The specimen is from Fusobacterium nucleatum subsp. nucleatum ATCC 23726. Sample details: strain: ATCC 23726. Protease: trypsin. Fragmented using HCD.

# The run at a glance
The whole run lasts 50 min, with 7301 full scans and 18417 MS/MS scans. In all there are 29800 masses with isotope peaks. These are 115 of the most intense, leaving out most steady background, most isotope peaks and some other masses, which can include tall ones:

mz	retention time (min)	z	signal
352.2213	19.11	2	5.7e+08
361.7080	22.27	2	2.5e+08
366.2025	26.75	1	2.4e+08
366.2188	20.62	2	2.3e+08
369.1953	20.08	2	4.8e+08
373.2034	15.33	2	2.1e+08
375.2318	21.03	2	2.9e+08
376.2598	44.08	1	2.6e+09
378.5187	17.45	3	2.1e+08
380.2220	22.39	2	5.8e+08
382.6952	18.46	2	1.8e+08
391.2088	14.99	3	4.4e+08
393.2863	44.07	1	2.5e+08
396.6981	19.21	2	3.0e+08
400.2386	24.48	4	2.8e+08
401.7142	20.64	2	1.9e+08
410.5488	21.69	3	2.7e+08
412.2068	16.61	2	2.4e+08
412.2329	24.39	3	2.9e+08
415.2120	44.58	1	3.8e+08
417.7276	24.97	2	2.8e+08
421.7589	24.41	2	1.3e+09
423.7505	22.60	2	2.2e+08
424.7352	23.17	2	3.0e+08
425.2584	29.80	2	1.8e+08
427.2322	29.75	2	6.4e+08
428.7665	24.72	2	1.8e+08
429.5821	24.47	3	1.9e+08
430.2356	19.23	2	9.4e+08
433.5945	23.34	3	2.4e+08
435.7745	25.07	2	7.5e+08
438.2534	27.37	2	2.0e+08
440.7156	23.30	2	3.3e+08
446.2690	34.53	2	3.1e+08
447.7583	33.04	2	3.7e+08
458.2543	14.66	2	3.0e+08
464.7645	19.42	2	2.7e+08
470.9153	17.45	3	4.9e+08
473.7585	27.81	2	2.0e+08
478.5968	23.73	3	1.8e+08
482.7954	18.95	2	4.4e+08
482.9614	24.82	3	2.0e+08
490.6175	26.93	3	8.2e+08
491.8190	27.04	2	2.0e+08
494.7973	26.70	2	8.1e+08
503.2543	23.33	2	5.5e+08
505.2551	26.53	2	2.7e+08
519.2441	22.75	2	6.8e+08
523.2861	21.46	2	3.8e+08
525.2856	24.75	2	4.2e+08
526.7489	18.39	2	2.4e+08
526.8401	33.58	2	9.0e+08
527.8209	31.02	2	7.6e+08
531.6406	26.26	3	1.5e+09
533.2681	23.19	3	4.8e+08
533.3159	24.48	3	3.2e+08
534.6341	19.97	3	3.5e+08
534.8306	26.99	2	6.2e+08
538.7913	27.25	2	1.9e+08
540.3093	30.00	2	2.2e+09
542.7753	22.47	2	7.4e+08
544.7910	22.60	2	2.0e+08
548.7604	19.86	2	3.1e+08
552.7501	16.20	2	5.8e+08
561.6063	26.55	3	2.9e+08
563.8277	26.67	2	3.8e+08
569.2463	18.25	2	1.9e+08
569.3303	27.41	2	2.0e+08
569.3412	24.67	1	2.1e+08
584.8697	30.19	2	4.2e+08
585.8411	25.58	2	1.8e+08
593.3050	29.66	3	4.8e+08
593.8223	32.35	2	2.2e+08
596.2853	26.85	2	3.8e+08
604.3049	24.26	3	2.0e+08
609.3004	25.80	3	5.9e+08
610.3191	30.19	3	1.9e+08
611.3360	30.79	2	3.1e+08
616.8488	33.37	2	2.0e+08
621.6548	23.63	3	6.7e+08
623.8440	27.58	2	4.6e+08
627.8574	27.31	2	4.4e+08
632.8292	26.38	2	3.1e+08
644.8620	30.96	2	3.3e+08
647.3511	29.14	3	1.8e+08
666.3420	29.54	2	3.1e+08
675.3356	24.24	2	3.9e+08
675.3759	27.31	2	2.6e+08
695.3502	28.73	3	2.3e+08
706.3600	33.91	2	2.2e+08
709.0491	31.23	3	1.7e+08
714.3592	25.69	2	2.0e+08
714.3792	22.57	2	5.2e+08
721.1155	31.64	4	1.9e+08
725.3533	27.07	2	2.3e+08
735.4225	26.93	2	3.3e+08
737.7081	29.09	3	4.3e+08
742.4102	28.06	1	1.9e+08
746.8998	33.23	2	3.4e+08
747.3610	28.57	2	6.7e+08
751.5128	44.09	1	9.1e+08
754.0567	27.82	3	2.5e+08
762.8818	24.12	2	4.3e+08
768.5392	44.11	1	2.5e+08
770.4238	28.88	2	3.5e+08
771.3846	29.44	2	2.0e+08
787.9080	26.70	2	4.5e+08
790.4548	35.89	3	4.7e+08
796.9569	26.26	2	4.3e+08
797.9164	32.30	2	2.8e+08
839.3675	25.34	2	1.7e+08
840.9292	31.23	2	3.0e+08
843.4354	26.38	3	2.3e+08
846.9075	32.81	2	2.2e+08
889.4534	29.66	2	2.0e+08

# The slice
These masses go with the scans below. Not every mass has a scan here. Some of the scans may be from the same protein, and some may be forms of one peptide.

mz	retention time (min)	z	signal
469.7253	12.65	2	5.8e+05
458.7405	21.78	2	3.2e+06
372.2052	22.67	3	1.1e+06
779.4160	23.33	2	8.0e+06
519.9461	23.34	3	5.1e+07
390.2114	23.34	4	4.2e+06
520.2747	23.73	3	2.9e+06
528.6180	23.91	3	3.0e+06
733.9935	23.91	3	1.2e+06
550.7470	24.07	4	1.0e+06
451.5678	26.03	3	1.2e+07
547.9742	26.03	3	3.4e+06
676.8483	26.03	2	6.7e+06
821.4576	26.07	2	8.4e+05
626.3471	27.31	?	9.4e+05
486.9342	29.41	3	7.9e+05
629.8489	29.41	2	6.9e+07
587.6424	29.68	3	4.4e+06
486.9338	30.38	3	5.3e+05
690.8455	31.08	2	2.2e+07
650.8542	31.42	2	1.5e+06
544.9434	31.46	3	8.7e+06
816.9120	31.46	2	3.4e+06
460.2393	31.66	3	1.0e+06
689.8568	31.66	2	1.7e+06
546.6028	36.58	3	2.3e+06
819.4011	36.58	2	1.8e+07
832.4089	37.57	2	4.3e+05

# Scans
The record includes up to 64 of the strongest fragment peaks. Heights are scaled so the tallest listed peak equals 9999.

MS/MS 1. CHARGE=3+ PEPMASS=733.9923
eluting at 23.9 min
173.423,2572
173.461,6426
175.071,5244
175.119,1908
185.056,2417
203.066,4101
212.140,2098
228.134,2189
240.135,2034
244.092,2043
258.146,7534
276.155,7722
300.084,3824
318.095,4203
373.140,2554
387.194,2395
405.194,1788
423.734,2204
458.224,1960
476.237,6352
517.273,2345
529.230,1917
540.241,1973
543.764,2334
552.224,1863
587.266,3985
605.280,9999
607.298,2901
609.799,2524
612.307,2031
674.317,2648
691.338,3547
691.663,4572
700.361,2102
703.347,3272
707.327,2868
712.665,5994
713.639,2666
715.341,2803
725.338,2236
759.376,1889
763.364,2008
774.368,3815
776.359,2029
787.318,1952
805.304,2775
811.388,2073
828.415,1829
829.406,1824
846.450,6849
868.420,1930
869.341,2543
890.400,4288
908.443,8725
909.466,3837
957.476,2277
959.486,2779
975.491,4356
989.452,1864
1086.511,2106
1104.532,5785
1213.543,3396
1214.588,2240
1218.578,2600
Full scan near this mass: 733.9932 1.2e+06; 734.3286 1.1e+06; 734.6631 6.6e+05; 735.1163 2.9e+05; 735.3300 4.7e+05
Best candidate: DSDM[Oxidation]KEM[Oxidation]LNEELKEAEEK
Confidence in the match: confident, 99%
Assignments: 175.07 -> a2+, 185.06 -> b2-H2O+, 203.07 -> b2+, 228.13 -> int. LN, 244.09 -> int. NE, 258.15 -> y2-H2O+, 276.16 -> y2+, 300.08 -> b3-H2O+, 318.10 -> b3+, 387.19 -> y3-H2O+, 405.19 -> y3+, 423.73 -> y7++, 458.22 -> y4-H2O+, 476.24 -> y4+, 543.76 -> y9-H2O++, 587.27 -> y5-H2O+, 605.28 -> y5+, 609.80 -> y10++, 805.30 -> b7-CH4SO+, 846.45 -> y7+, 868.42 -> y14++, 957.48 -> y8-H2O+, 975.49 -> y8+, 1086.51 -> y9-H2O+, 1104.53 -> y9+, 1218.58 -> y10+

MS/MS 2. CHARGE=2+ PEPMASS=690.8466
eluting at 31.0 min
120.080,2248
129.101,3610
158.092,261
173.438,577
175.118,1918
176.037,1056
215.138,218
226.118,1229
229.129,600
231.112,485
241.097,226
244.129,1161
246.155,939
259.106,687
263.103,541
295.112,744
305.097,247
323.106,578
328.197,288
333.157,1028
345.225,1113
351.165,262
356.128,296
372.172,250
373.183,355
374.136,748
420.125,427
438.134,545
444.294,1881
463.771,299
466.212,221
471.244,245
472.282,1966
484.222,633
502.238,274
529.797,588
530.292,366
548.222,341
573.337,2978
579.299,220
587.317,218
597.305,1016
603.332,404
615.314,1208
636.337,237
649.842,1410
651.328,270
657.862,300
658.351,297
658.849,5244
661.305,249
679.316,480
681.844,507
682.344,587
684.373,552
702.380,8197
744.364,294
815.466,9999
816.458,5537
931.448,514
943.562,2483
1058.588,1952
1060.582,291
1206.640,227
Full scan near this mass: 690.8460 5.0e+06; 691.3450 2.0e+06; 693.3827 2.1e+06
Best candidate: [Formyl]-M[Oxidation]FDKLEEVVAR
Confidence in the match: fairly confident, 90%
Assignments: 120.08 -> imm. F, 158.09 -> y1-NH3+, 175.12 -> y1+, 176.04 -> b1+, 229.13 -> y2-NH3+, 244.13 -> int. DK, 246.16 -> y2+, 259.11 -> b2-CH4SO+, 263.10 -> int. FD, 295.11 -> a2+, 305.10 -> b2-H2O+, 323.11 -> b2+, 328.20 -> y3-NH3+, 345.23 -> y3+, 374.14 -> b3-CH4SO+, 420.13 -> b3-H2O+, 438.13 -> b3+, 444.29 -> y4+, 463.77 -> y8-NH3++, 471.24 -> int. LEEV, 472.28 -> y8++, 529.80 -> y9++, 548.22 -> b4-H2O+, 573.34 -> y5+, 603.33 -> y10++, 615.31 -> b5-CH4SO+, 658.85 -> precursor-CH4SO++, 661.31 -> b5-H2O+, 679.32 -> b5+, 681.84 -> precursor-H2O++, 682.34 -> precursor-H2O++ isotope, 684.37 -> y6-H2O+, 702.38 -> y6+, 744.36 -> b6-CH4SO+, 815.47 -> y7+, 943.56 -> y8+, 1058.59 -> y9+

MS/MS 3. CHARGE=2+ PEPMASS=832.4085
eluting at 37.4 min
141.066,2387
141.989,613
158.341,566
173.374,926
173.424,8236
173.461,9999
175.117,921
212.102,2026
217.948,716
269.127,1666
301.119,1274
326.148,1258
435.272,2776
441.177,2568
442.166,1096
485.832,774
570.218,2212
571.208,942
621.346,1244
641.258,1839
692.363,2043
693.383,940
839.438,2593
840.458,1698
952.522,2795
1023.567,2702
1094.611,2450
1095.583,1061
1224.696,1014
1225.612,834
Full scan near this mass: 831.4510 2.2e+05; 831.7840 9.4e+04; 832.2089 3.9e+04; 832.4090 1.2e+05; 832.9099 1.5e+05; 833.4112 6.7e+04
Best candidate: [Delta:H(2)C(2)]-GGAGGDEAALFAADLFR
Confidence in the match: fairly confident, 90%
Assignments: 141.07 -> b2+, 175.12 -> y1+, 212.10 -> b3+, 269.13 -> b4+, 326.15 -> b5+, 435.27 -> y3+, 441.18 -> b6+, 570.22 -> b7+, 621.35 -> y5+, 641.26 -> b8+, 692.36 -> y6+, 839.44 -> y7+, 952.52 -> y8+, 1023.57 -> y9+, 1094.61 -> y10+

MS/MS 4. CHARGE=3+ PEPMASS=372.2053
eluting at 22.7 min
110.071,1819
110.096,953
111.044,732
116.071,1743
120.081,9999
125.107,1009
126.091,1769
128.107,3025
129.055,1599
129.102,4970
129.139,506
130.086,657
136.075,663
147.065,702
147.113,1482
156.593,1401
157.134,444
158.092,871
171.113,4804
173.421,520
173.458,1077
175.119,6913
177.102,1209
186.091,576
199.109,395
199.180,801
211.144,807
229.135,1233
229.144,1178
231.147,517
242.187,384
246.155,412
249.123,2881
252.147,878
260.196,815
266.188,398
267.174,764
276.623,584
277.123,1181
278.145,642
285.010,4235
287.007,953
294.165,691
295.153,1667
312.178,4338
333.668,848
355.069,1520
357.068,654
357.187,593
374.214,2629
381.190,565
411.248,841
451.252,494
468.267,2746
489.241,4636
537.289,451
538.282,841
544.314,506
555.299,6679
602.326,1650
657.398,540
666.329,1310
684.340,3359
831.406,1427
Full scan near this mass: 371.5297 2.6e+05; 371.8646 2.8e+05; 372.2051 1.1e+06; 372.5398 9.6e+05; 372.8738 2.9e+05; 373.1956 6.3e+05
Best candidate: [Acetyl]-LKFESGVHR
Confidence in the match: fairly confident, 85%
Assignments: 110.07 -> imm. H, 120.08 -> imm. F, 128.11 -> a1+, 156.59 -> y2++, 158.09 -> y1-NH3+, 175.12 -> y1+, 266.19 -> b2-H2O+, 294.17 -> y2-H2O+, 295.15 -> y2-NH3+, 312.18 -> y2+, 333.67 -> y6-H2O++, 381.19 -> int. SGVH, 411.25 -> y3+, 468.27 -> y4+, 537.29 -> y5-H2O+, 555.30 -> y5+, 666.33 -> y6-H2O+, 684.34 -> y6+, 831.41 -> y7+

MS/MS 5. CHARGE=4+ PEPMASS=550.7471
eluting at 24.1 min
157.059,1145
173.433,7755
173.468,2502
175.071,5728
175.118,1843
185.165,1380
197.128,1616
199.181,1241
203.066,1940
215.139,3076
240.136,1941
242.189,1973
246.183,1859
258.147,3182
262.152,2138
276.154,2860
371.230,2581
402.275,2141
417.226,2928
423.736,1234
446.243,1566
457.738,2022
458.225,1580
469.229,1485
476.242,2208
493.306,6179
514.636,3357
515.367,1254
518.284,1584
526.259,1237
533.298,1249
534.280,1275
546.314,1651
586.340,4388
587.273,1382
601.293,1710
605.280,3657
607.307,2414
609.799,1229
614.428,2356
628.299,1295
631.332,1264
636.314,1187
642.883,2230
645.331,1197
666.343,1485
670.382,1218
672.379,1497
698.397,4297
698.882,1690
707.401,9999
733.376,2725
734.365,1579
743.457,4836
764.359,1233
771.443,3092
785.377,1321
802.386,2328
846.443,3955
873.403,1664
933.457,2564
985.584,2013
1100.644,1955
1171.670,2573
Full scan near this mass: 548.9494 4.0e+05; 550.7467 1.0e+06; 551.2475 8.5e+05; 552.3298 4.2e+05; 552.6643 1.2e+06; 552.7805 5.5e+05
Same neutral mass as scan 1, at another charge and at about the same time. Recurring here: that scan's b2+, y2+, y4+, y5+, y7+, y7++ and y10++.
Best candidate: DSDM[Oxidation]KEM[Oxidation]LNEELKEAEEK
Confidence in the match: confident, 99%
Assignments: 175.07 -> a2+, 203.07 -> b2+, 258.15 -> y2-H2O+, 276.15 -> y2+, 371.23 -> int. ELK, 423.74 -> y7++, 458.23 -> y4-H2O+, 476.24 -> y4+, 587.27 -> y5-H2O+, 601.29 -> y10-NH3++, 605.28 -> y5+, 609.80 -> y10++, 628.30 -> y15+++, 666.34 -> y11++, 733.38 -> y6+, 846.44 -> y7+

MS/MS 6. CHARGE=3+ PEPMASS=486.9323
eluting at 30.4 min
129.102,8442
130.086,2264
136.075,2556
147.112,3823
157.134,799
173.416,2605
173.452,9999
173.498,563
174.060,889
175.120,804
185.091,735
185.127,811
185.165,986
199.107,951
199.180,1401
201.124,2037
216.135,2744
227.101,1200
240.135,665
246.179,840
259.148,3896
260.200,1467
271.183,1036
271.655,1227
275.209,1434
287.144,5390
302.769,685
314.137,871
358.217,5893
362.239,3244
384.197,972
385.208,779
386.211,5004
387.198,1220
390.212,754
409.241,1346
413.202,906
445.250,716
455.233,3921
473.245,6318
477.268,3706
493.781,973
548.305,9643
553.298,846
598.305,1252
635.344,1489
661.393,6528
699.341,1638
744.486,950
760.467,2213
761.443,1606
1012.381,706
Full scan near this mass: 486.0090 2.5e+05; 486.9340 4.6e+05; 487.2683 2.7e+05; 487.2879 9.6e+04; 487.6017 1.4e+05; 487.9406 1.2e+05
Best candidate: [Acetyl]-MLVSPEVLADSKK
Confidence in the match: fairly confident, 90%
Assignments: 129.10 -> y1-H2O+, 130.09 -> y1-NH3+, 147.11 -> y1+, 157.13 -> int. LA-CO, 174.06 -> b1+, 185.09 -> int. SP, 185.13 -> int. LA, 216.14 -> int. SK, 259.15 -> a2+, 275.21 -> y2+, 287.14 -> b2+, 314.14 -> int. SPE, 358.22 -> a3+, 362.24 -> y3+, 386.21 -> b3+, 413.20 -> int. VSPE, 445.25 -> y8++, 455.23 -> b4-H2O+, 473.25 -> b4+, 477.27 -> y4+, 493.78 -> y9++, 548.31 -> y5+, 661.39 -> y6+, 699.34 -> b6+, 760.47 -> y7+

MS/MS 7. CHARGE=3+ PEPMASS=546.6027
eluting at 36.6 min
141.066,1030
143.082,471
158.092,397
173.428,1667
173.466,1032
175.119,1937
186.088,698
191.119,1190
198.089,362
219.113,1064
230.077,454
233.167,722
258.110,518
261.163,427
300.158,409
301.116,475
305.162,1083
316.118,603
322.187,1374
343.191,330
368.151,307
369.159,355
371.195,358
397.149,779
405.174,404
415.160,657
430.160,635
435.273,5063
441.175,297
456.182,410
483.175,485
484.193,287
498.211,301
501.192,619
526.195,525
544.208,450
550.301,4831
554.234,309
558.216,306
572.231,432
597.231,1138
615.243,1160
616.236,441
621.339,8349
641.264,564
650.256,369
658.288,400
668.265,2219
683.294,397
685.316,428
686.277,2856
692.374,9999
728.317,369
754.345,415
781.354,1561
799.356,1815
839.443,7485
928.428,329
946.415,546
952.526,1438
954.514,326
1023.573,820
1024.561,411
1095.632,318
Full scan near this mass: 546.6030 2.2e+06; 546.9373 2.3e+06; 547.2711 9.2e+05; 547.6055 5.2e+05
Relative to scan 3, the neutral mass is about 26.02 Da lighter. The peaks in common include scan 3's y1+, y3+, y5+, y6+, y7+, y8+ and y9+. Shifted by that mass: that scan's b3+ to 186.09, b6+ to 415.16, b7+ to 544.21, b8+ to 615.24.
Best candidate: GGAGGDEAALFAADLFR
Confidence in the match: confident, 99%
Assignments: 143.08 -> int. AA, 158.09 -> a3+, 175.12 -> y1+, 186.09 -> b3+, 191.12 -> int. FA-CO, 219.11 -> int. FA, 230.08 -> int. GGD, 233.17 -> int. LF-CO, 258.11 -> int. AAD, 261.16 -> int. LF, 300.16 -> int. ADL, 301.12 -> int. AGGD, 305.16 -> y2-NH3+, 316.12 -> int. DEA, 322.19 -> y2+, 371.20 -> int. AADL, 397.15 -> b6-H2O+, 415.16 -> b6+, 435.27 -> y3+, 526.20 -> b7-H2O+, 544.21 -> b7+, 550.30 -> y4+, 597.23 -> b8-H2O+, 615.24 -> b8+, 621.34 -> y5+, 668.27 -> b9-H2O+, 686.28 -> b9+, 692.37 -> y6+, 781.35 -> b10-H2O+, 799.36 -> b10+, 839.44 -> y7+, 928.43 -> b11-H2O+, 952.53 -> y8+, 1023.57 -> y9+

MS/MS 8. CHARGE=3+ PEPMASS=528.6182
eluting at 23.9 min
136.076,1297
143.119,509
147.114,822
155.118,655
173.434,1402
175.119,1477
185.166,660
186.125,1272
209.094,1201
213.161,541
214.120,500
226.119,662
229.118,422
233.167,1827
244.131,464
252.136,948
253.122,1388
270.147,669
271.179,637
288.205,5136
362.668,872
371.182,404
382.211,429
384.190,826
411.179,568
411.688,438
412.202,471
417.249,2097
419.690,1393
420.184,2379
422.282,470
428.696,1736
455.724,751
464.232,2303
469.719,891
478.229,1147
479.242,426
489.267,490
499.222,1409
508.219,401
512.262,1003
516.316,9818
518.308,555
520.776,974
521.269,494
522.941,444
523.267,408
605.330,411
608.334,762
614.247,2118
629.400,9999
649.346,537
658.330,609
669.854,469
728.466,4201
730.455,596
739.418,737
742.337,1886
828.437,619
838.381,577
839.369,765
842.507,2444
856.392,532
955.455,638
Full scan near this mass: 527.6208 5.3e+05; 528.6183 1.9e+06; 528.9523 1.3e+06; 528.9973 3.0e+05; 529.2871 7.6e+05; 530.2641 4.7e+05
Best candidate: [Delta:H(2)C(2)]-DKNDDKNVIVEIR
Confidence in the match: fairly confident, 90%
Assignments: 175.12 -> y1+, 185.17 -> int. VI-CO, 186.13 -> int. NV-CO, 213.16 -> int. VI, 214.12 -> int. NV, 229.12 -> int. VE, 244.13 -> int. DK, 252.14 -> b2-H2O+, 253.12 -> b2-NH3+, 270.15 -> b2+, 271.18 -> y2-NH3+, 288.21 -> y2+, 362.67 -> b6-H2O++, 384.19 -> b3+, 417.25 -> y3+, 419.69 -> b7-H2O++, 420.18 -> b7-NH3++, 428.70 -> b7++, 469.72 -> b8-NH3++, 478.23 -> b8++, 499.22 -> b4+, 516.32 -> y4+, 522.94 -> precursor-NH3+++, 614.25 -> b5+, 629.40 -> y5+, 649.35 -> y11-NH3++, 728.47 -> y6+, 742.34 -> b6+, 838.38 -> b7-H2O+, 839.37 -> b7-NH3+, 842.51 -> y7+, 856.39 -> b7+, 955.46 -> b8+

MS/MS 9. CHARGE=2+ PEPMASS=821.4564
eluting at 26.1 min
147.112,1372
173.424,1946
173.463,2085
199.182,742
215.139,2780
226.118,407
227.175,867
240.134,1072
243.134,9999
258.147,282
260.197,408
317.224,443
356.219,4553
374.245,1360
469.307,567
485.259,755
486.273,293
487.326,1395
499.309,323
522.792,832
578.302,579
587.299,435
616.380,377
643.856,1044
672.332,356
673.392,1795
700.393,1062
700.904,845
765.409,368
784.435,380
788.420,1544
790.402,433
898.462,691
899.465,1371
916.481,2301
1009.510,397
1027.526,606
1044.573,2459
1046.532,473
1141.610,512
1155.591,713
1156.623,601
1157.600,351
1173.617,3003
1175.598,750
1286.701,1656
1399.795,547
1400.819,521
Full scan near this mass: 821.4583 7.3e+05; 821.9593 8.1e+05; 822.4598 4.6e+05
Best candidate: IEIIEKQDGELGGIK
Confidence in the match: confident, 99%
Assignments: 147.11 -> y1+, 199.18 -> int. II-CO, 215.14 -> a2+, 227.18 -> int. II, 240.13 -> int. EK-H2O, 243.13 -> b2+, 258.15 -> int. EK, 260.20 -> y2+, 317.22 -> y3+, 356.22 -> b3+, 374.25 -> y4+, 469.31 -> b4+, 485.26 -> b8++, 487.33 -> y5+, 522.79 -> y10++, 578.30 -> b10++, 616.38 -> y6+, 643.86 -> y12++, 673.39 -> y7+, 700.39 -> y13++, 788.42 -> y8+, 898.46 -> y9-H2O+, 899.47 -> y9-NH3+, 916.48 -> y9+, 1009.51 -> b9-NH3+, 1044.57 -> y10+, 1155.59 -> b10+, 1173.62 -> y11+, 1286.70 -> y12+, 1399.80 -> y13+

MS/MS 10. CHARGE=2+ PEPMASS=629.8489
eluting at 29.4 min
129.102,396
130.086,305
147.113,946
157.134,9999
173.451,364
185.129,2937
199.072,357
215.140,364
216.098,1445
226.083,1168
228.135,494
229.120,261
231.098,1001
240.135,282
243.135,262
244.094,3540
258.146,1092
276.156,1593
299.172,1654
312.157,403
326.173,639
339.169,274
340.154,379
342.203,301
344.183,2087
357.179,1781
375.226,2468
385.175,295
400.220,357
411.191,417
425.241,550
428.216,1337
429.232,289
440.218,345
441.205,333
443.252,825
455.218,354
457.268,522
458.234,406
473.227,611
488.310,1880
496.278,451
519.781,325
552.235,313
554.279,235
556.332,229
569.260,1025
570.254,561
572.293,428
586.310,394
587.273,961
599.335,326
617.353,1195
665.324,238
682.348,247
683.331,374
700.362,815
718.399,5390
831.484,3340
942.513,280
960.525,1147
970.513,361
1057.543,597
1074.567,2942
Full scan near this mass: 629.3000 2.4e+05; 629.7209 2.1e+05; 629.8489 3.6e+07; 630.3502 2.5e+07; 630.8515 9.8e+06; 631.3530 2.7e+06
Best candidate: AINEITEIVEK
Confidence in the match: tentative, 50%
Next best: ALNEITEIVEK (tentative, 50%)
These differ only by I and L, which have the same mass.
Assignments, assuming the first: 129.10 -> y1-H2O+, 130.09 -> y1-NH3+, 147.11 -> y1+, 157.13 -> a2+, 185.13 -> b2+, 215.14 -> int. IT, 216.10 -> int. NE-CO, 226.08 -> int. NE-H2O, 228.14 -> int. IN, 229.12 -> int. VE, 231.10 -> int. TE, 243.14 -> int. EI, 244.09 -> int. NE, 258.15 -> y2-H2O+, 276.16 -> y2+, 299.17 -> b3+, 326.17 -> int. EIT-H2O, 339.17 -> int. INE-H2O, 342.20 -> int. EIV, 344.18 -> int. EIT, 357.18 -> int. INE, 375.23 -> y3+, 400.22 -> a4+, 411.19 -> b4-NH3+, 428.22 -> b4+, 443.25 -> int. TEIV, 457.27 -> int. ITEI, 473.23 -> int. EITE, 488.31 -> y4+, 617.35 -> y5+, 718.40 -> y6+, 831.48 -> y7+, 942.51 -> y8-H2O+, 960.53 -> y8+, 1057.54 -> y9-NH3+, 1074.57 -> y9+

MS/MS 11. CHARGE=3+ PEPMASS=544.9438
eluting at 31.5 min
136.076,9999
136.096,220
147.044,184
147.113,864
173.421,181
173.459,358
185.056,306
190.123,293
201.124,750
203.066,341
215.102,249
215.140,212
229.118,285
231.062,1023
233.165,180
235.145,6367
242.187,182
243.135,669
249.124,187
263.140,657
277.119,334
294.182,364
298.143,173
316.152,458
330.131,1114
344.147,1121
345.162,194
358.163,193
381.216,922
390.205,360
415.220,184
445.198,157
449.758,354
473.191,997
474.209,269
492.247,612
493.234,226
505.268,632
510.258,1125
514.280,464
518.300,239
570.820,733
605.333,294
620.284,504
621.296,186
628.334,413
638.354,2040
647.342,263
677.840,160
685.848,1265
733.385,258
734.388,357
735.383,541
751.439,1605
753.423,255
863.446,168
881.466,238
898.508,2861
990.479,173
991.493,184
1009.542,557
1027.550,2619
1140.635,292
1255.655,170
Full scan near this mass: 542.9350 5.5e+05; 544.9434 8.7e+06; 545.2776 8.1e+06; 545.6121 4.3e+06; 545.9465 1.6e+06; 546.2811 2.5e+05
Best candidate: YVDDIEFIKESFK
Confidence in the match: confident, 99%
Assignments: 136.08 -> imm. Y, 147.11 -> y1+, 201.12 -> int. DI-CO, 203.07 -> int. DD-CO, 215.10 -> int. VD, 215.14 -> int. IE-CO, 229.12 -> int. DI, 231.06 -> int. DD, 235.15 -> a2+, 242.19 -> int. IK, 243.14 -> int. IE, 249.12 -> int. EF-CO, 263.14 -> b2+, 277.12 -> int. EF, 294.18 -> y2+, 330.13 -> int. VDD, 344.15 -> int. DDI, 358.16 -> int. DIE, 381.22 -> y3+, 390.21 -> int. IEF, 449.76 -> y7++, 473.19 -> int. DDIE, 492.25 -> y4-H2O+, 493.23 -> y4-NH3+, 505.27 -> y8-H2O++, 510.26 -> y4+, 514.28 -> y8++, 518.30 -> int. EFIK, 570.82 -> y9++, 628.33 -> y10++, 638.35 -> y5+, 685.85 -> y11++, 735.38 -> y12++, 751.44 -> y6+, 898.51 -> y7+, 1009.54 -> y8-H2O+, 1027.55 -> y8+, 1140.64 -> y9+, 1255.66 -> y10+

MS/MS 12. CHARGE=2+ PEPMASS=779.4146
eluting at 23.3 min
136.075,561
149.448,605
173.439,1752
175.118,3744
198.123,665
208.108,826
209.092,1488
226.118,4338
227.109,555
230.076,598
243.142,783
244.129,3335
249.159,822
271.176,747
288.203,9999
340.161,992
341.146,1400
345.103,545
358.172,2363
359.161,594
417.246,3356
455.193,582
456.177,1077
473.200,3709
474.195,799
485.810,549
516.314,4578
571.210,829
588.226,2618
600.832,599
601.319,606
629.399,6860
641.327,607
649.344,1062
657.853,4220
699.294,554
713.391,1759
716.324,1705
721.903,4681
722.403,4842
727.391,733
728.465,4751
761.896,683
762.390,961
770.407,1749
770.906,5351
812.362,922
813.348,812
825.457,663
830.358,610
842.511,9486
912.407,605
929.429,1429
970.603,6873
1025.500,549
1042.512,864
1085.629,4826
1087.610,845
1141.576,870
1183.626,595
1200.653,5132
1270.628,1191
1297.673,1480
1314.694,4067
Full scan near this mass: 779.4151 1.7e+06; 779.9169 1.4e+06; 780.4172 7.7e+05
Relative to scan 8, this peptide measures about 26.02 Da lighter. Shared peaks include scan 8's y1+, y2+, y3+, y4+, y5+, y6+ and y7+. Shifted by that mass: scan 8's b2+ to 244.13, b3+ to 358.17, b4+ to 473.20, b5+ to 588.23, b6+ to 716.32.
Best candidate: DKNDDKNVIVEIR
Confidence in the match: confident, 99%
Assignments: 175.12 -> y1+, 226.12 -> b2-H2O+, 230.08 -> int. ND, 244.13 -> b2+, 271.18 -> y2-NH3+, 288.20 -> y2+, 340.16 -> b3-H2O+, 341.15 -> b3-NH3+, 345.10 -> int. NDD, 358.17 -> b3+, 417.25 -> y3+, 455.19 -> b4-H2O+, 456.18 -> b4-NH3+, 473.20 -> b4+, 485.81 -> y8++, 516.31 -> y4+, 588.23 -> b5+, 600.83 -> y10++, 629.40 -> y5+, 649.34 -> y11-NH3++, 657.85 -> y11++, 699.29 -> b6-NH3+, 713.39 -> y12-NH3++, 716.32 -> b6+, 721.90 -> y12++, 722.40 -> y12++ isotope, 728.47 -> y6+, 770.41 -> precursor-H2O++, 770.91 -> precursor-NH3++, 812.36 -> b7-H2O+, 830.36 -> b7+, 842.51 -> y7+, 912.41 -> b8-NH3+, 929.43 -> b8+, 970.60 -> y8+, 1025.50 -> b9-NH3+, 1042.51 -> b9+, 1085.63 -> y9+, 1141.58 -> b10+, 1183.63 -> y10-NH3+, 1200.65 -> y10+, 1270.63 -> b11+, 1297.67 -> y11-NH3+, 1314.69 -> y11+

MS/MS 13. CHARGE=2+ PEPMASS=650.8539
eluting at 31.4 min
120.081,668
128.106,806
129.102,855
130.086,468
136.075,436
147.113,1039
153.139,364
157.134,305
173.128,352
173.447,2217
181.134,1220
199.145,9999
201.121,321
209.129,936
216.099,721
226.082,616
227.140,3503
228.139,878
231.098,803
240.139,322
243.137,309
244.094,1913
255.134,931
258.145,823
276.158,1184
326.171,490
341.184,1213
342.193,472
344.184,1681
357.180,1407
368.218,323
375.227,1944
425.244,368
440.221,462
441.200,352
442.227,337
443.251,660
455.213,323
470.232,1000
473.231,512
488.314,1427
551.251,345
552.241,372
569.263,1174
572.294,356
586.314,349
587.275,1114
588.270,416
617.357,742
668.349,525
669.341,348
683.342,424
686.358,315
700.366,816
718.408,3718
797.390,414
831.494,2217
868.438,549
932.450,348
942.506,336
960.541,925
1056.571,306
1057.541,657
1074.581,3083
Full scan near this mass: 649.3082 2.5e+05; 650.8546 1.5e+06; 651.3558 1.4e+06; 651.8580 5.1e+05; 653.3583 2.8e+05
Best candidate: [Acetyl]-AINEITEIVEK
Confidence in the match: tentative, 40%
Next best: [Acetyl]-ALNEITEIVEK (tentative, 40%)
These differ only by I and L, which have the same mass.
Assignments, assuming the first: 129.10 -> y1-H2O+, 130.09 -> y1-NH3+, 147.11 -> y1+, 199.15 -> a2+, 209.13 -> b2-H2O+, 216.10 -> int. NE-CO, 227.14 -> b2+, 228.14 -> int. IN, 231.10 -> int. TE, 243.14 -> int. EI, 244.09 -> int. NE, 258.15 -> y2-H2O+, 276.16 -> y2+, 341.18 -> b3+, 344.18 -> int. EIT, 357.18 -> int. INE, 375.23 -> y3+, 470.23 -> b4+, 473.23 -> int. EITE, 488.31 -> y4+, 617.36 -> y5+, 718.41 -> y6+, 831.49 -> y7+, 942.51 -> y8-H2O+, 960.54 -> y8+, 1056.57 -> y9-H2O+, 1057.54 -> y9-NH3+, 1074.58 -> y9+

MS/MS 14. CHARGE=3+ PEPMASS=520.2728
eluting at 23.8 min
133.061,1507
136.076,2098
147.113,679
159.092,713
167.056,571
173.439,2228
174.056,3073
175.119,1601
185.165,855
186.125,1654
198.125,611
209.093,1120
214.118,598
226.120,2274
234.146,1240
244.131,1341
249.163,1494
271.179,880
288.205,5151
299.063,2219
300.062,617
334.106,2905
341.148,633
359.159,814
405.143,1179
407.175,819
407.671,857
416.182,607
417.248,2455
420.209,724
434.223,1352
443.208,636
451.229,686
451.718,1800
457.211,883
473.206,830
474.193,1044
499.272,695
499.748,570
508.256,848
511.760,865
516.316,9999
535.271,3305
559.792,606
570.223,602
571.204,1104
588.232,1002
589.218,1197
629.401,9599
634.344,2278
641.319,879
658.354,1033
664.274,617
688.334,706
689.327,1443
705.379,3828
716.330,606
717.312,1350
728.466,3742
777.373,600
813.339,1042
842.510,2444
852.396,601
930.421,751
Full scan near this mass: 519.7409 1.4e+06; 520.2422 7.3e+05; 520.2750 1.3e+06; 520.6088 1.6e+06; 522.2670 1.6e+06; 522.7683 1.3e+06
Compared with scan 12, the neutral mass is about 0.98 Da heavier. The peaks in common include that scan's b2+, y1+, y2+, y3+, y4+, y5+, y6+ and y7+. Moved by the same mass: scan 12's b3+ to 359.16, b4+ to 474.19, b5+ to 589.22, b6+ to 717.31, b8+ to 930.42.
Best candidate: DKN[Deamidated]DDKNVIVEIR
Confidence in the match: fairly confident, 90%
Assignments: 175.12 -> y1+, 186.13 -> int. NV-CO, 214.12 -> int. NV, 226.12 -> b2-H2O+, 244.13 -> b2+, 271.18 -> y2-NH3+, 288.21 -> y2+, 341.15 -> b3-H2O+, 359.16 -> b3+, 407.18 -> b7-H2O++, 407.67 -> b7-NH3++, 416.18 -> b7++, 417.25 -> y3+, 474.19 -> b4+, 516.32 -> y4+, 571.20 -> b5-H2O+, 589.22 -> b5+, 629.40 -> y5+, 658.35 -> y11++, 717.31 -> b6+, 728.47 -> y6+, 813.34 -> b7-H2O+, 842.51 -> y7+, 930.42 -> b8+

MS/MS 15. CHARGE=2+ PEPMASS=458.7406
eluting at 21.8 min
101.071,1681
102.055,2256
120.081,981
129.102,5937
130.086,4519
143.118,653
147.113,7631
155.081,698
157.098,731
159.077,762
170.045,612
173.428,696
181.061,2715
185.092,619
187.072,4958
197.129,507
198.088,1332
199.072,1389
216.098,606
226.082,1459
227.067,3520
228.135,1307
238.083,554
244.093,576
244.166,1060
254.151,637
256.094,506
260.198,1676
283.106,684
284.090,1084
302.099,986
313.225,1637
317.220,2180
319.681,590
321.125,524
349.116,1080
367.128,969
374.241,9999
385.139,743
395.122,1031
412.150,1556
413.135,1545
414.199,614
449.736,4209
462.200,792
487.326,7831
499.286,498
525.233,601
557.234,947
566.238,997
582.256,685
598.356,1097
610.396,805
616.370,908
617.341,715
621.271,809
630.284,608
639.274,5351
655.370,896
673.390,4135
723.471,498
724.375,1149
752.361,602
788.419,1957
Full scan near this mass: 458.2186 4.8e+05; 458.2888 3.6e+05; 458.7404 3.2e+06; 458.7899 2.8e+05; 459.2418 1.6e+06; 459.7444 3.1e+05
Relative to scan 9, this peptide measures about 725.43 Da lighter. The peaks in common include that scan's y1+, y2+, y3+, y4+, y5+, y6+, y7+ and y8+.
Best candidate: QDGELGGIK
Confidence in the match: confident, 99%
Assignments: 101.07 -> a1+, 102.06 -> imm. E, 129.10 -> y1-H2O+, 130.09 -> y1-NH3+, 147.11 -> y1+, 159.08 -> int. GE-CO, 187.07 -> int. GE, 216.10 -> a2+, 226.08 -> b2-H2O+, 227.07 -> b2-NH3+, 228.14 -> int. LGG, 244.09 -> b2+, 244.17 -> y5++, 260.20 -> y2+, 283.11 -> b3-H2O+, 284.09 -> b3-NH3+, 302.10 -> int. DGE, 317.22 -> y3+, 374.24 -> y4+, 412.15 -> b4-H2O+, 413.14 -> b4-NH3+, 449.74 -> precursor-H2O++, 487.33 -> y5+, 525.23 -> b5-H2O+, 582.26 -> b6-H2O+, 598.36 -> y6-H2O+, 616.37 -> y6+, 639.27 -> b7-H2O+, 673.39 -> y7+, 752.36 -> b8-H2O+, 788.42 -> y8+

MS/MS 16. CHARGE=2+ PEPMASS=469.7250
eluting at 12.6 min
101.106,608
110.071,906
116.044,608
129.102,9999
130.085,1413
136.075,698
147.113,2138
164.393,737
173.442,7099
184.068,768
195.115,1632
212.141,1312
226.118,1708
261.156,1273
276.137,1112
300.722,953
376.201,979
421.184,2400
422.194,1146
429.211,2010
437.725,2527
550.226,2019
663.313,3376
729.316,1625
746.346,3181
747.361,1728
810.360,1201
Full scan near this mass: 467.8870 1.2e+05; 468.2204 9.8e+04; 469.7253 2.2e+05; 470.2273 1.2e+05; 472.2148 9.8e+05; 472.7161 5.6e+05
Best candidate: KM[Oxidation]IEC[Carbamidomethyl]NK
Confidence in the match: confident, 99%
Assignments: 101.11 -> a1+, 129.10 -> y1-H2O+, 130.09 -> y1-NH3+, 147.11 -> y1+, 212.14 -> b2-CH4SO+, 261.16 -> y2+, 276.14 -> b2+, 421.18 -> y3+, 437.73 -> precursor-CH4SO++, 550.23 -> y4+, 663.31 -> y5+, 746.35 -> y6-CH4SO+

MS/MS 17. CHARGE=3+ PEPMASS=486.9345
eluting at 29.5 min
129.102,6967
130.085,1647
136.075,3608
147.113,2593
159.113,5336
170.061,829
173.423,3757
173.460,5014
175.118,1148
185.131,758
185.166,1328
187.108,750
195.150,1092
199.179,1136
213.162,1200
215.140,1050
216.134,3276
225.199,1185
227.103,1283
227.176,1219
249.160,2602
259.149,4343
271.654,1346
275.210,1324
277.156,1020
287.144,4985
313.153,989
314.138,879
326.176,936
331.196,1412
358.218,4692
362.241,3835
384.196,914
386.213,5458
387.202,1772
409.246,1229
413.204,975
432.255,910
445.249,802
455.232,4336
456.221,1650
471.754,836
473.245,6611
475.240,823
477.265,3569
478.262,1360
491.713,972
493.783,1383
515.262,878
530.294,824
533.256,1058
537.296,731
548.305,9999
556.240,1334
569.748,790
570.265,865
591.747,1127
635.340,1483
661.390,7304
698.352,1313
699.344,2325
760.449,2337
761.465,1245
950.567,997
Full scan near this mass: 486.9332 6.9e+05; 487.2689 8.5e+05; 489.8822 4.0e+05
Same precursor as scan 6. A modification may sit on another residue here, which would move the fragments between the two sites. The peaks in common include scan 6's y1+, y2+, y3+, y4+, y5+, y6+, y8++ and y9++.
Best candidate: [Delta:H(2)C(2)]-M[Oxidation]LVSPEVLADSKK
Confidence in the match: fairly confident, 85%
Assignments: 129.10 -> y1-H2O+, 130.09 -> y1-NH3+, 147.11 -> y1+, 159.11 -> int. VS-CO, 185.13 -> int. LA, 185.17 -> int. LV-CO, 187.11 -> int. VS, 213.16 -> int. LV, 216.13 -> int. SK, 227.10 -> int. PE, 259.15 -> a2+, 275.21 -> y2+, 287.14 -> b2+, 314.14 -> int. SPE, 331.20 -> y6++, 358.22 -> a3+, 362.24 -> y3+, 386.21 -> b3+, 409.25 -> b4-CH4SO+, 413.20 -> int. VSPE, 445.25 -> y8++, 455.23 -> b4-H2O+, 473.25 -> b4+, 477.27 -> y4+, 493.78 -> y9++, 530.29 -> y5-H2O+, 537.30 -> y10++, 548.31 -> y5+, 635.34 -> b6-CH4SO+, 661.39 -> y6+, 699.34 -> b6+, 760.45 -> y7+

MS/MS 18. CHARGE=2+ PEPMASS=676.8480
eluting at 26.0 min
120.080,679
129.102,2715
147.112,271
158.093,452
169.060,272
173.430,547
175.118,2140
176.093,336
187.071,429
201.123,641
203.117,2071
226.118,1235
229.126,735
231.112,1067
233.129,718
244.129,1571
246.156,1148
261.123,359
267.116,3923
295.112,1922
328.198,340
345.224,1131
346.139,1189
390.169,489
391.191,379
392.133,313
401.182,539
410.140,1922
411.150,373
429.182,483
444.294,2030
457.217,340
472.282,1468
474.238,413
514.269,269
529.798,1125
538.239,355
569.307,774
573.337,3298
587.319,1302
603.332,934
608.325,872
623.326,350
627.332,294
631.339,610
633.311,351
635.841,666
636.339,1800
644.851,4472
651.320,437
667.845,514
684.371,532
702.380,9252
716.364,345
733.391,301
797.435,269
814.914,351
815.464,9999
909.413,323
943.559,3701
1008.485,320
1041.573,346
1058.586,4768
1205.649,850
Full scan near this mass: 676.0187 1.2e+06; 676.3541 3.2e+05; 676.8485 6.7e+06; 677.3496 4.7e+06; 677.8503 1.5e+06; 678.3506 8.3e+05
Against scan 2, the neutral mass is about 28.00 Da lighter. Recurring here: scan 2's y5+, y6+, y7+, y8+, y8++, y9+, y9++ and y10++. Moved by the same mass: scan 2's b2+ to 295.11, b3+ to 410.14, b5+ to 651.32.
Best candidate: M[Oxidation]FDKLEEVVAR
Confidence in the match: confident, 99%
Assignments: 120.08 -> imm. F, 158.09 -> y1-NH3+, 175.12 -> y1+, 231.11 -> b2-CH4SO+, 244.13 -> int. DK, 246.16 -> y2+, 267.12 -> a2+, 295.11 -> b2+, 328.20 -> y3-NH3+, 345.22 -> y3+, 346.14 -> b3-CH4SO+, 392.13 -> b3-H2O+, 410.14 -> b3+, 444.29 -> y4+, 472.28 -> y8++, 474.24 -> b4-CH4SO+, 529.80 -> y9++, 538.24 -> b4+, 573.34 -> y5+, 587.32 -> b5-CH4SO+, 603.33 -> y10++, 623.33 -> a5+, 633.31 -> b5-H2O+, 644.85 -> precursor-CH4SO++, 651.32 -> b5+, 667.85 -> precursor-H2O++, 684.37 -> y6-H2O+, 702.38 -> y6+, 716.36 -> b6-CH4SO+, 815.46 -> y7+, 909.41 -> b7+, 943.56 -> y8+, 1058.59 -> y9+, 1205.65 -> y10+

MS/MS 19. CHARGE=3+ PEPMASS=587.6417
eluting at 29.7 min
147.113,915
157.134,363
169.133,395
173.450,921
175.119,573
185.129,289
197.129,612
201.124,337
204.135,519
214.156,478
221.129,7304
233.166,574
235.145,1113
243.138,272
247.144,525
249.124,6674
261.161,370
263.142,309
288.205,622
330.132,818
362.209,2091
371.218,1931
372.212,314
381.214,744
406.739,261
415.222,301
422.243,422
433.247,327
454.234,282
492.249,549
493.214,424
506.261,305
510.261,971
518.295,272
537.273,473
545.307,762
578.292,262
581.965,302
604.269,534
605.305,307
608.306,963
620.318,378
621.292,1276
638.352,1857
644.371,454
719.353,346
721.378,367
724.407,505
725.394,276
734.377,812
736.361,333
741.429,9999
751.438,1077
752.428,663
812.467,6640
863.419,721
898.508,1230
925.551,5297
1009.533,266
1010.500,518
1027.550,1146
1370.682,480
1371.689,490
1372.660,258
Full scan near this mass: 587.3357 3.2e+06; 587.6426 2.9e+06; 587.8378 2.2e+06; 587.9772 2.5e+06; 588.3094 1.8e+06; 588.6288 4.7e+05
Relative to scan 11, the neutral mass is about 128.09 Da heavier. Recurring here: scan 11's y1+, y3+, y4+, y5+, y6+, y7+ and y8+.
Best candidate: KYVDDIEFIKESFK
Confidence in the match: confident, 99%
Assignments: 147.11 -> y1+, 381.21 -> y3+, 492.25 -> y4-H2O+, 506.26 -> b4+, 510.26 -> y4+, 581.97 -> precursor-NH3+++, 604.27 -> b5-NH3+, 621.29 -> b5+, 638.35 -> y5+, 734.38 -> b6+, 751.44 -> y6+, 863.42 -> b7+, 898.51 -> y7+, 1009.53 -> y8-H2O+, 1010.50 -> b8+, 1027.55 -> y8+, 1370.68 -> y11+, 1371.69 -> y11+ isotope

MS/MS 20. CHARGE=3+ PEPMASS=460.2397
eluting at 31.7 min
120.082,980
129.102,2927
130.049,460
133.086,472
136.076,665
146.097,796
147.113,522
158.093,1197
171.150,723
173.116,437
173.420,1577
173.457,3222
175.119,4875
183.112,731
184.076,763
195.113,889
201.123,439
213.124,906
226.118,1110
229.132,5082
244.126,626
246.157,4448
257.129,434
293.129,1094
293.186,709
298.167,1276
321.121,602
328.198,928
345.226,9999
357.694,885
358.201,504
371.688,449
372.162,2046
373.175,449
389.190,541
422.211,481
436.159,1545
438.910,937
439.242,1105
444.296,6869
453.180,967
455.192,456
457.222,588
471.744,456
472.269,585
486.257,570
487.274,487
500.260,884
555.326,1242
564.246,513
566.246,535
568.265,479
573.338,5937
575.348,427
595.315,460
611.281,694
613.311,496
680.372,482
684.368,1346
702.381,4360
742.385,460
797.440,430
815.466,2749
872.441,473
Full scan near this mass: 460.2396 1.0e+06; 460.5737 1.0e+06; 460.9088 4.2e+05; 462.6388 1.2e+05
Relative to scan 18, the neutral mass is about 26.02 Da heavier. Recurring here: scan 18's y1+, y2+, y3+, y4+, y5+, y6+ and y7+. Shifted by that mass: that scan's b3+ to 436.16, b4+ to 564.25.
Best candidate: [Acetyl]-MFDKLEEVVAR
Confidence in the match: confident, 99%
Assignments: 120.08 -> imm. F, 158.09 -> y1-NH3+, 173.12 -> y3++, 175.12 -> y1+, 229.13 -> y2-NH3+, 246.16 -> y2+, 293.13 -> a2+, 328.20 -> y3-NH3+, 345.23 -> y3+, 436.16 -> b3+, 444.30 -> y4+, 486.26 -> int. DKLE, 555.33 -> y5-H2O+, 564.25 -> b4+, 573.34 -> y5+, 684.37 -> y6-H2O+, 702.38 -> y6+, 815.47 -> y7+

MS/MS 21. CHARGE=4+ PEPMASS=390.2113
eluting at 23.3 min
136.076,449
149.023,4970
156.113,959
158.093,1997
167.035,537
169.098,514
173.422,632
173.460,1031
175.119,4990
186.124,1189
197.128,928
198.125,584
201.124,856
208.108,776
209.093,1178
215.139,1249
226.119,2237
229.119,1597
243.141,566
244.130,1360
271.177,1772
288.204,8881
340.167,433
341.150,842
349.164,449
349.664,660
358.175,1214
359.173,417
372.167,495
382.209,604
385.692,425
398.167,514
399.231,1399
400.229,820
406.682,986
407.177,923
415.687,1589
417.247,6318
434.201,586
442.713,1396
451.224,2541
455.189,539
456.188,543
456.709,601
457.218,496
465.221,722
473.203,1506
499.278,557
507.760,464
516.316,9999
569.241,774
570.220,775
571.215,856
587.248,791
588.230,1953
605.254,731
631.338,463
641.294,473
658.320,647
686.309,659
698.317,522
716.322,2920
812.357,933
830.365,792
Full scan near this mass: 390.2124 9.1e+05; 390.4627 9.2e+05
Same neutral mass as scan 12, at another charge and at about the same time. The peaks in common include scan 12's b4+, b5+, b6+, b7+, y1+, y2+, y3+ and y4+.
Best candidate: DKNDDKNVIVEIR
Confidence in the match: confident, 99%
Assignments: 158.09 -> y1-NH3+, 175.12 -> y1+, 201.12 -> int. VE-CO, 226.12 -> b2-H2O+, 229.12 -> int. VE, 244.13 -> b2+, 271.18 -> y2-NH3+, 288.20 -> y2+, 340.17 -> b3-H2O+, 341.15 -> b3-NH3+, 349.66 -> b6-H2O++, 358.18 -> b3+, 399.23 -> y3-H2O+, 406.68 -> b7-H2O++, 407.18 -> b7-NH3++, 415.69 -> b7++, 417.25 -> y3+, 455.19 -> b4-H2O+, 456.71 -> b8-NH3++, 465.22 -> b8++, 473.20 -> b4+, 516.32 -> y4+, 570.22 -> b5-H2O+, 588.23 -> b5+, 698.32 -> b6-H2O+, 716.32 -> b6+, 812.36 -> b7-H2O+, 830.37 -> b7+

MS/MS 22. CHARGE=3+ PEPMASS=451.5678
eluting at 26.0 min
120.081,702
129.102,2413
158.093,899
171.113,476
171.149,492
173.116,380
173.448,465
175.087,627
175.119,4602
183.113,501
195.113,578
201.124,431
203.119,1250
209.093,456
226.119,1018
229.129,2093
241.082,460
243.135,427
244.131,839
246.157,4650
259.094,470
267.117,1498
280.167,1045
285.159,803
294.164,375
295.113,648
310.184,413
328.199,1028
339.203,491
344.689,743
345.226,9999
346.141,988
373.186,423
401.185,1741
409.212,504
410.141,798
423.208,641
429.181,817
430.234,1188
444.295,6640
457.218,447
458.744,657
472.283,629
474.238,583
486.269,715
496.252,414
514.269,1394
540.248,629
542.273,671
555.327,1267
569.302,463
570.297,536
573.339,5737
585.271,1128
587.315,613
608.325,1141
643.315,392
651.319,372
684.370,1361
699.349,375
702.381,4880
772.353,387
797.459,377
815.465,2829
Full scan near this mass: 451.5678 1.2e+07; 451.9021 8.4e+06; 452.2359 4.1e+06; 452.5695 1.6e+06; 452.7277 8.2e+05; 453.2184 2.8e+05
Same neutral mass as scan 18, at another charge and at about the same time. Shared peaks include scan 18's y1+, y2+, y3+, y4+, y5+, y6+, y7+ and y8++.
Best candidate: M[Oxidation]FDKLEEVVAR
Confidence in the match: confident, 99%
Assignments: 120.08 -> imm. F, 158.09 -> y1-NH3+, 171.11 -> int. VA, 173.12 -> y3++, 175.12 -> y1+, 229.13 -> y2-NH3+, 241.08 -> int. EE-H2O, 243.14 -> int. LE, 244.13 -> int. DK, 246.16 -> y2+, 259.09 -> int. EE, 267.12 -> a2+, 295.11 -> b2+, 328.20 -> y3-NH3+, 345.23 -> y3+, 346.14 -> b3-CH4SO+, 410.14 -> b3+, 430.23 -> precursor-CH4SO+++, 444.30 -> y4+, 472.28 -> y8++, 474.24 -> b4-CH4SO+, 555.33 -> y5-H2O+, 573.34 -> y5+, 651.32 -> b5+, 684.37 -> y6-H2O+, 702.38 -> y6+, 797.46 -> y7-H2O+, 815.47 -> y7+

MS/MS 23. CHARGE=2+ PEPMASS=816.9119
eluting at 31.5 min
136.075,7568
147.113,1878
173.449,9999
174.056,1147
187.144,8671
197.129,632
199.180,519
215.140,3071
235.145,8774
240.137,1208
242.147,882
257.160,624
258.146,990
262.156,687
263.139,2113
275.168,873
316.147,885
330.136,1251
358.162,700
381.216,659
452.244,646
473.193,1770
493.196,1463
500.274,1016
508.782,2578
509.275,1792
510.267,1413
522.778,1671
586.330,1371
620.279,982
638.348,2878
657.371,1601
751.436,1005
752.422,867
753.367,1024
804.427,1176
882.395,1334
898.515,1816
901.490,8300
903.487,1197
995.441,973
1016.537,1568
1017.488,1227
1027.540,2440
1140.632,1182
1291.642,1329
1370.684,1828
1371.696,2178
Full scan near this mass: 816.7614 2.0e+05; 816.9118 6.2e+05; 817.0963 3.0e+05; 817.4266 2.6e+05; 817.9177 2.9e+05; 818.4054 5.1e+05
The same neutral mass as scan 11, in a different charge state and at about the same time. Recurring here: scan 11's b2+, y1+, y3+, y5+, y6+, y7+, y8+ and y9+.
Best candidate: YVDDIEFIKESFK
Confidence in the match: confident, 99%
Assignments: 136.08 -> imm. Y, 147.11 -> y1+, 235.15 -> a2+, 263.14 -> b2+, 358.16 -> int. DIE, 381.22 -> y3+, 493.20 -> b4+, 638.35 -> y5+, 751.44 -> y6+, 882.40 -> b7+, 898.52 -> y7+, 1027.54 -> y8+, 1140.63 -> y9+, 1370.68 -> y11+, 1371.70 -> y11+ isotope

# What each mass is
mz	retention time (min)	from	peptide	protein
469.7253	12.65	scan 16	KM[Oxidation]IEC[Carbamidomethyl]NK	prfA
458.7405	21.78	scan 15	QDGELGGIK	a variant or close relative of prfA
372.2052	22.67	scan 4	[Acetyl]-LKFESGVHR	prfA
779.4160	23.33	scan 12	DKNDDKNVIVEIR	prfA
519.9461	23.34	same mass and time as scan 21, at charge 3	DKNDDKNVIVEIR	prfA
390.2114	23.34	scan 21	DKNDDKNVIVEIR	prfA
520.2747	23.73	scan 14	DKN[Deamidated]DDKNVIVEIR	prfA
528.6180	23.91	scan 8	[Delta:H(2)C(2)]-DKNDDKNVIVEIR	prfA
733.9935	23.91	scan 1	DSDM[Oxidation]KEM[Oxidation]LNEELKEAEEK	prfA
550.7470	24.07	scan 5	DSDM[Oxidation]KEM[Oxidation]LNEELKEAEEK	prfA
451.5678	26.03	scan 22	M[Oxidation]FDKLEEVVAR	prfA
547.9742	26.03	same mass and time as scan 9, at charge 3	IEIIEKQDGELGGIK	a variant or close relative of prfA
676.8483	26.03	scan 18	M[Oxidation]FDKLEEVVAR	prfA
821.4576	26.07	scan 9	IEIIEKQDGELGGIK	a variant or close relative of prfA
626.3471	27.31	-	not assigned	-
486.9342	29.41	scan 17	[Delta:H(2)C(2)]-M[Oxidation]LVSPEVLADSKK	prfA
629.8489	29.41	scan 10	AINEITEIVEK (I or L uncertain)	prfA
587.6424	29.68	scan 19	KYVDDIEFIKESFK	prfA
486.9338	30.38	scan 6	[Acetyl]-MLVSPEVLADSKK	prfA
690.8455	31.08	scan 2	[Formyl]-M[Oxidation]FDKLEEVVAR	prfA
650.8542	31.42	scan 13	[Acetyl]-AINEITEIVEK (only a guess)	prfA, if the peptide is right
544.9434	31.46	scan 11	YVDDIEFIKESFK	prfA
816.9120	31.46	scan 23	YVDDIEFIKESFK	prfA
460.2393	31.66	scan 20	[Acetyl]-MFDKLEEVVAR	prfA
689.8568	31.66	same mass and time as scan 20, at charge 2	[Acetyl]-MFDKLEEVVAR	prfA
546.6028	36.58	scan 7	GGAGGDEAALFAADLFR	prfA
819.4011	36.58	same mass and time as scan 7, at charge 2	GGAGGDEAALFAADLFR	prfA
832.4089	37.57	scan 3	[Delta:H(2)C(2)]-GGAGGDEAALFAADLFR	prfA

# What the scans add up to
- Scans 1, 2, 3, 4, 5, 6, 7, 8, 9, 10, 11, 12, 14, 15, 16, 17, 18, 19, 20, 21, 22 and 23: 12 peptides of Peptide chain release factor 1 (prfA, Q8R5W0) or of its close relatives. Scan 13 may belong here too.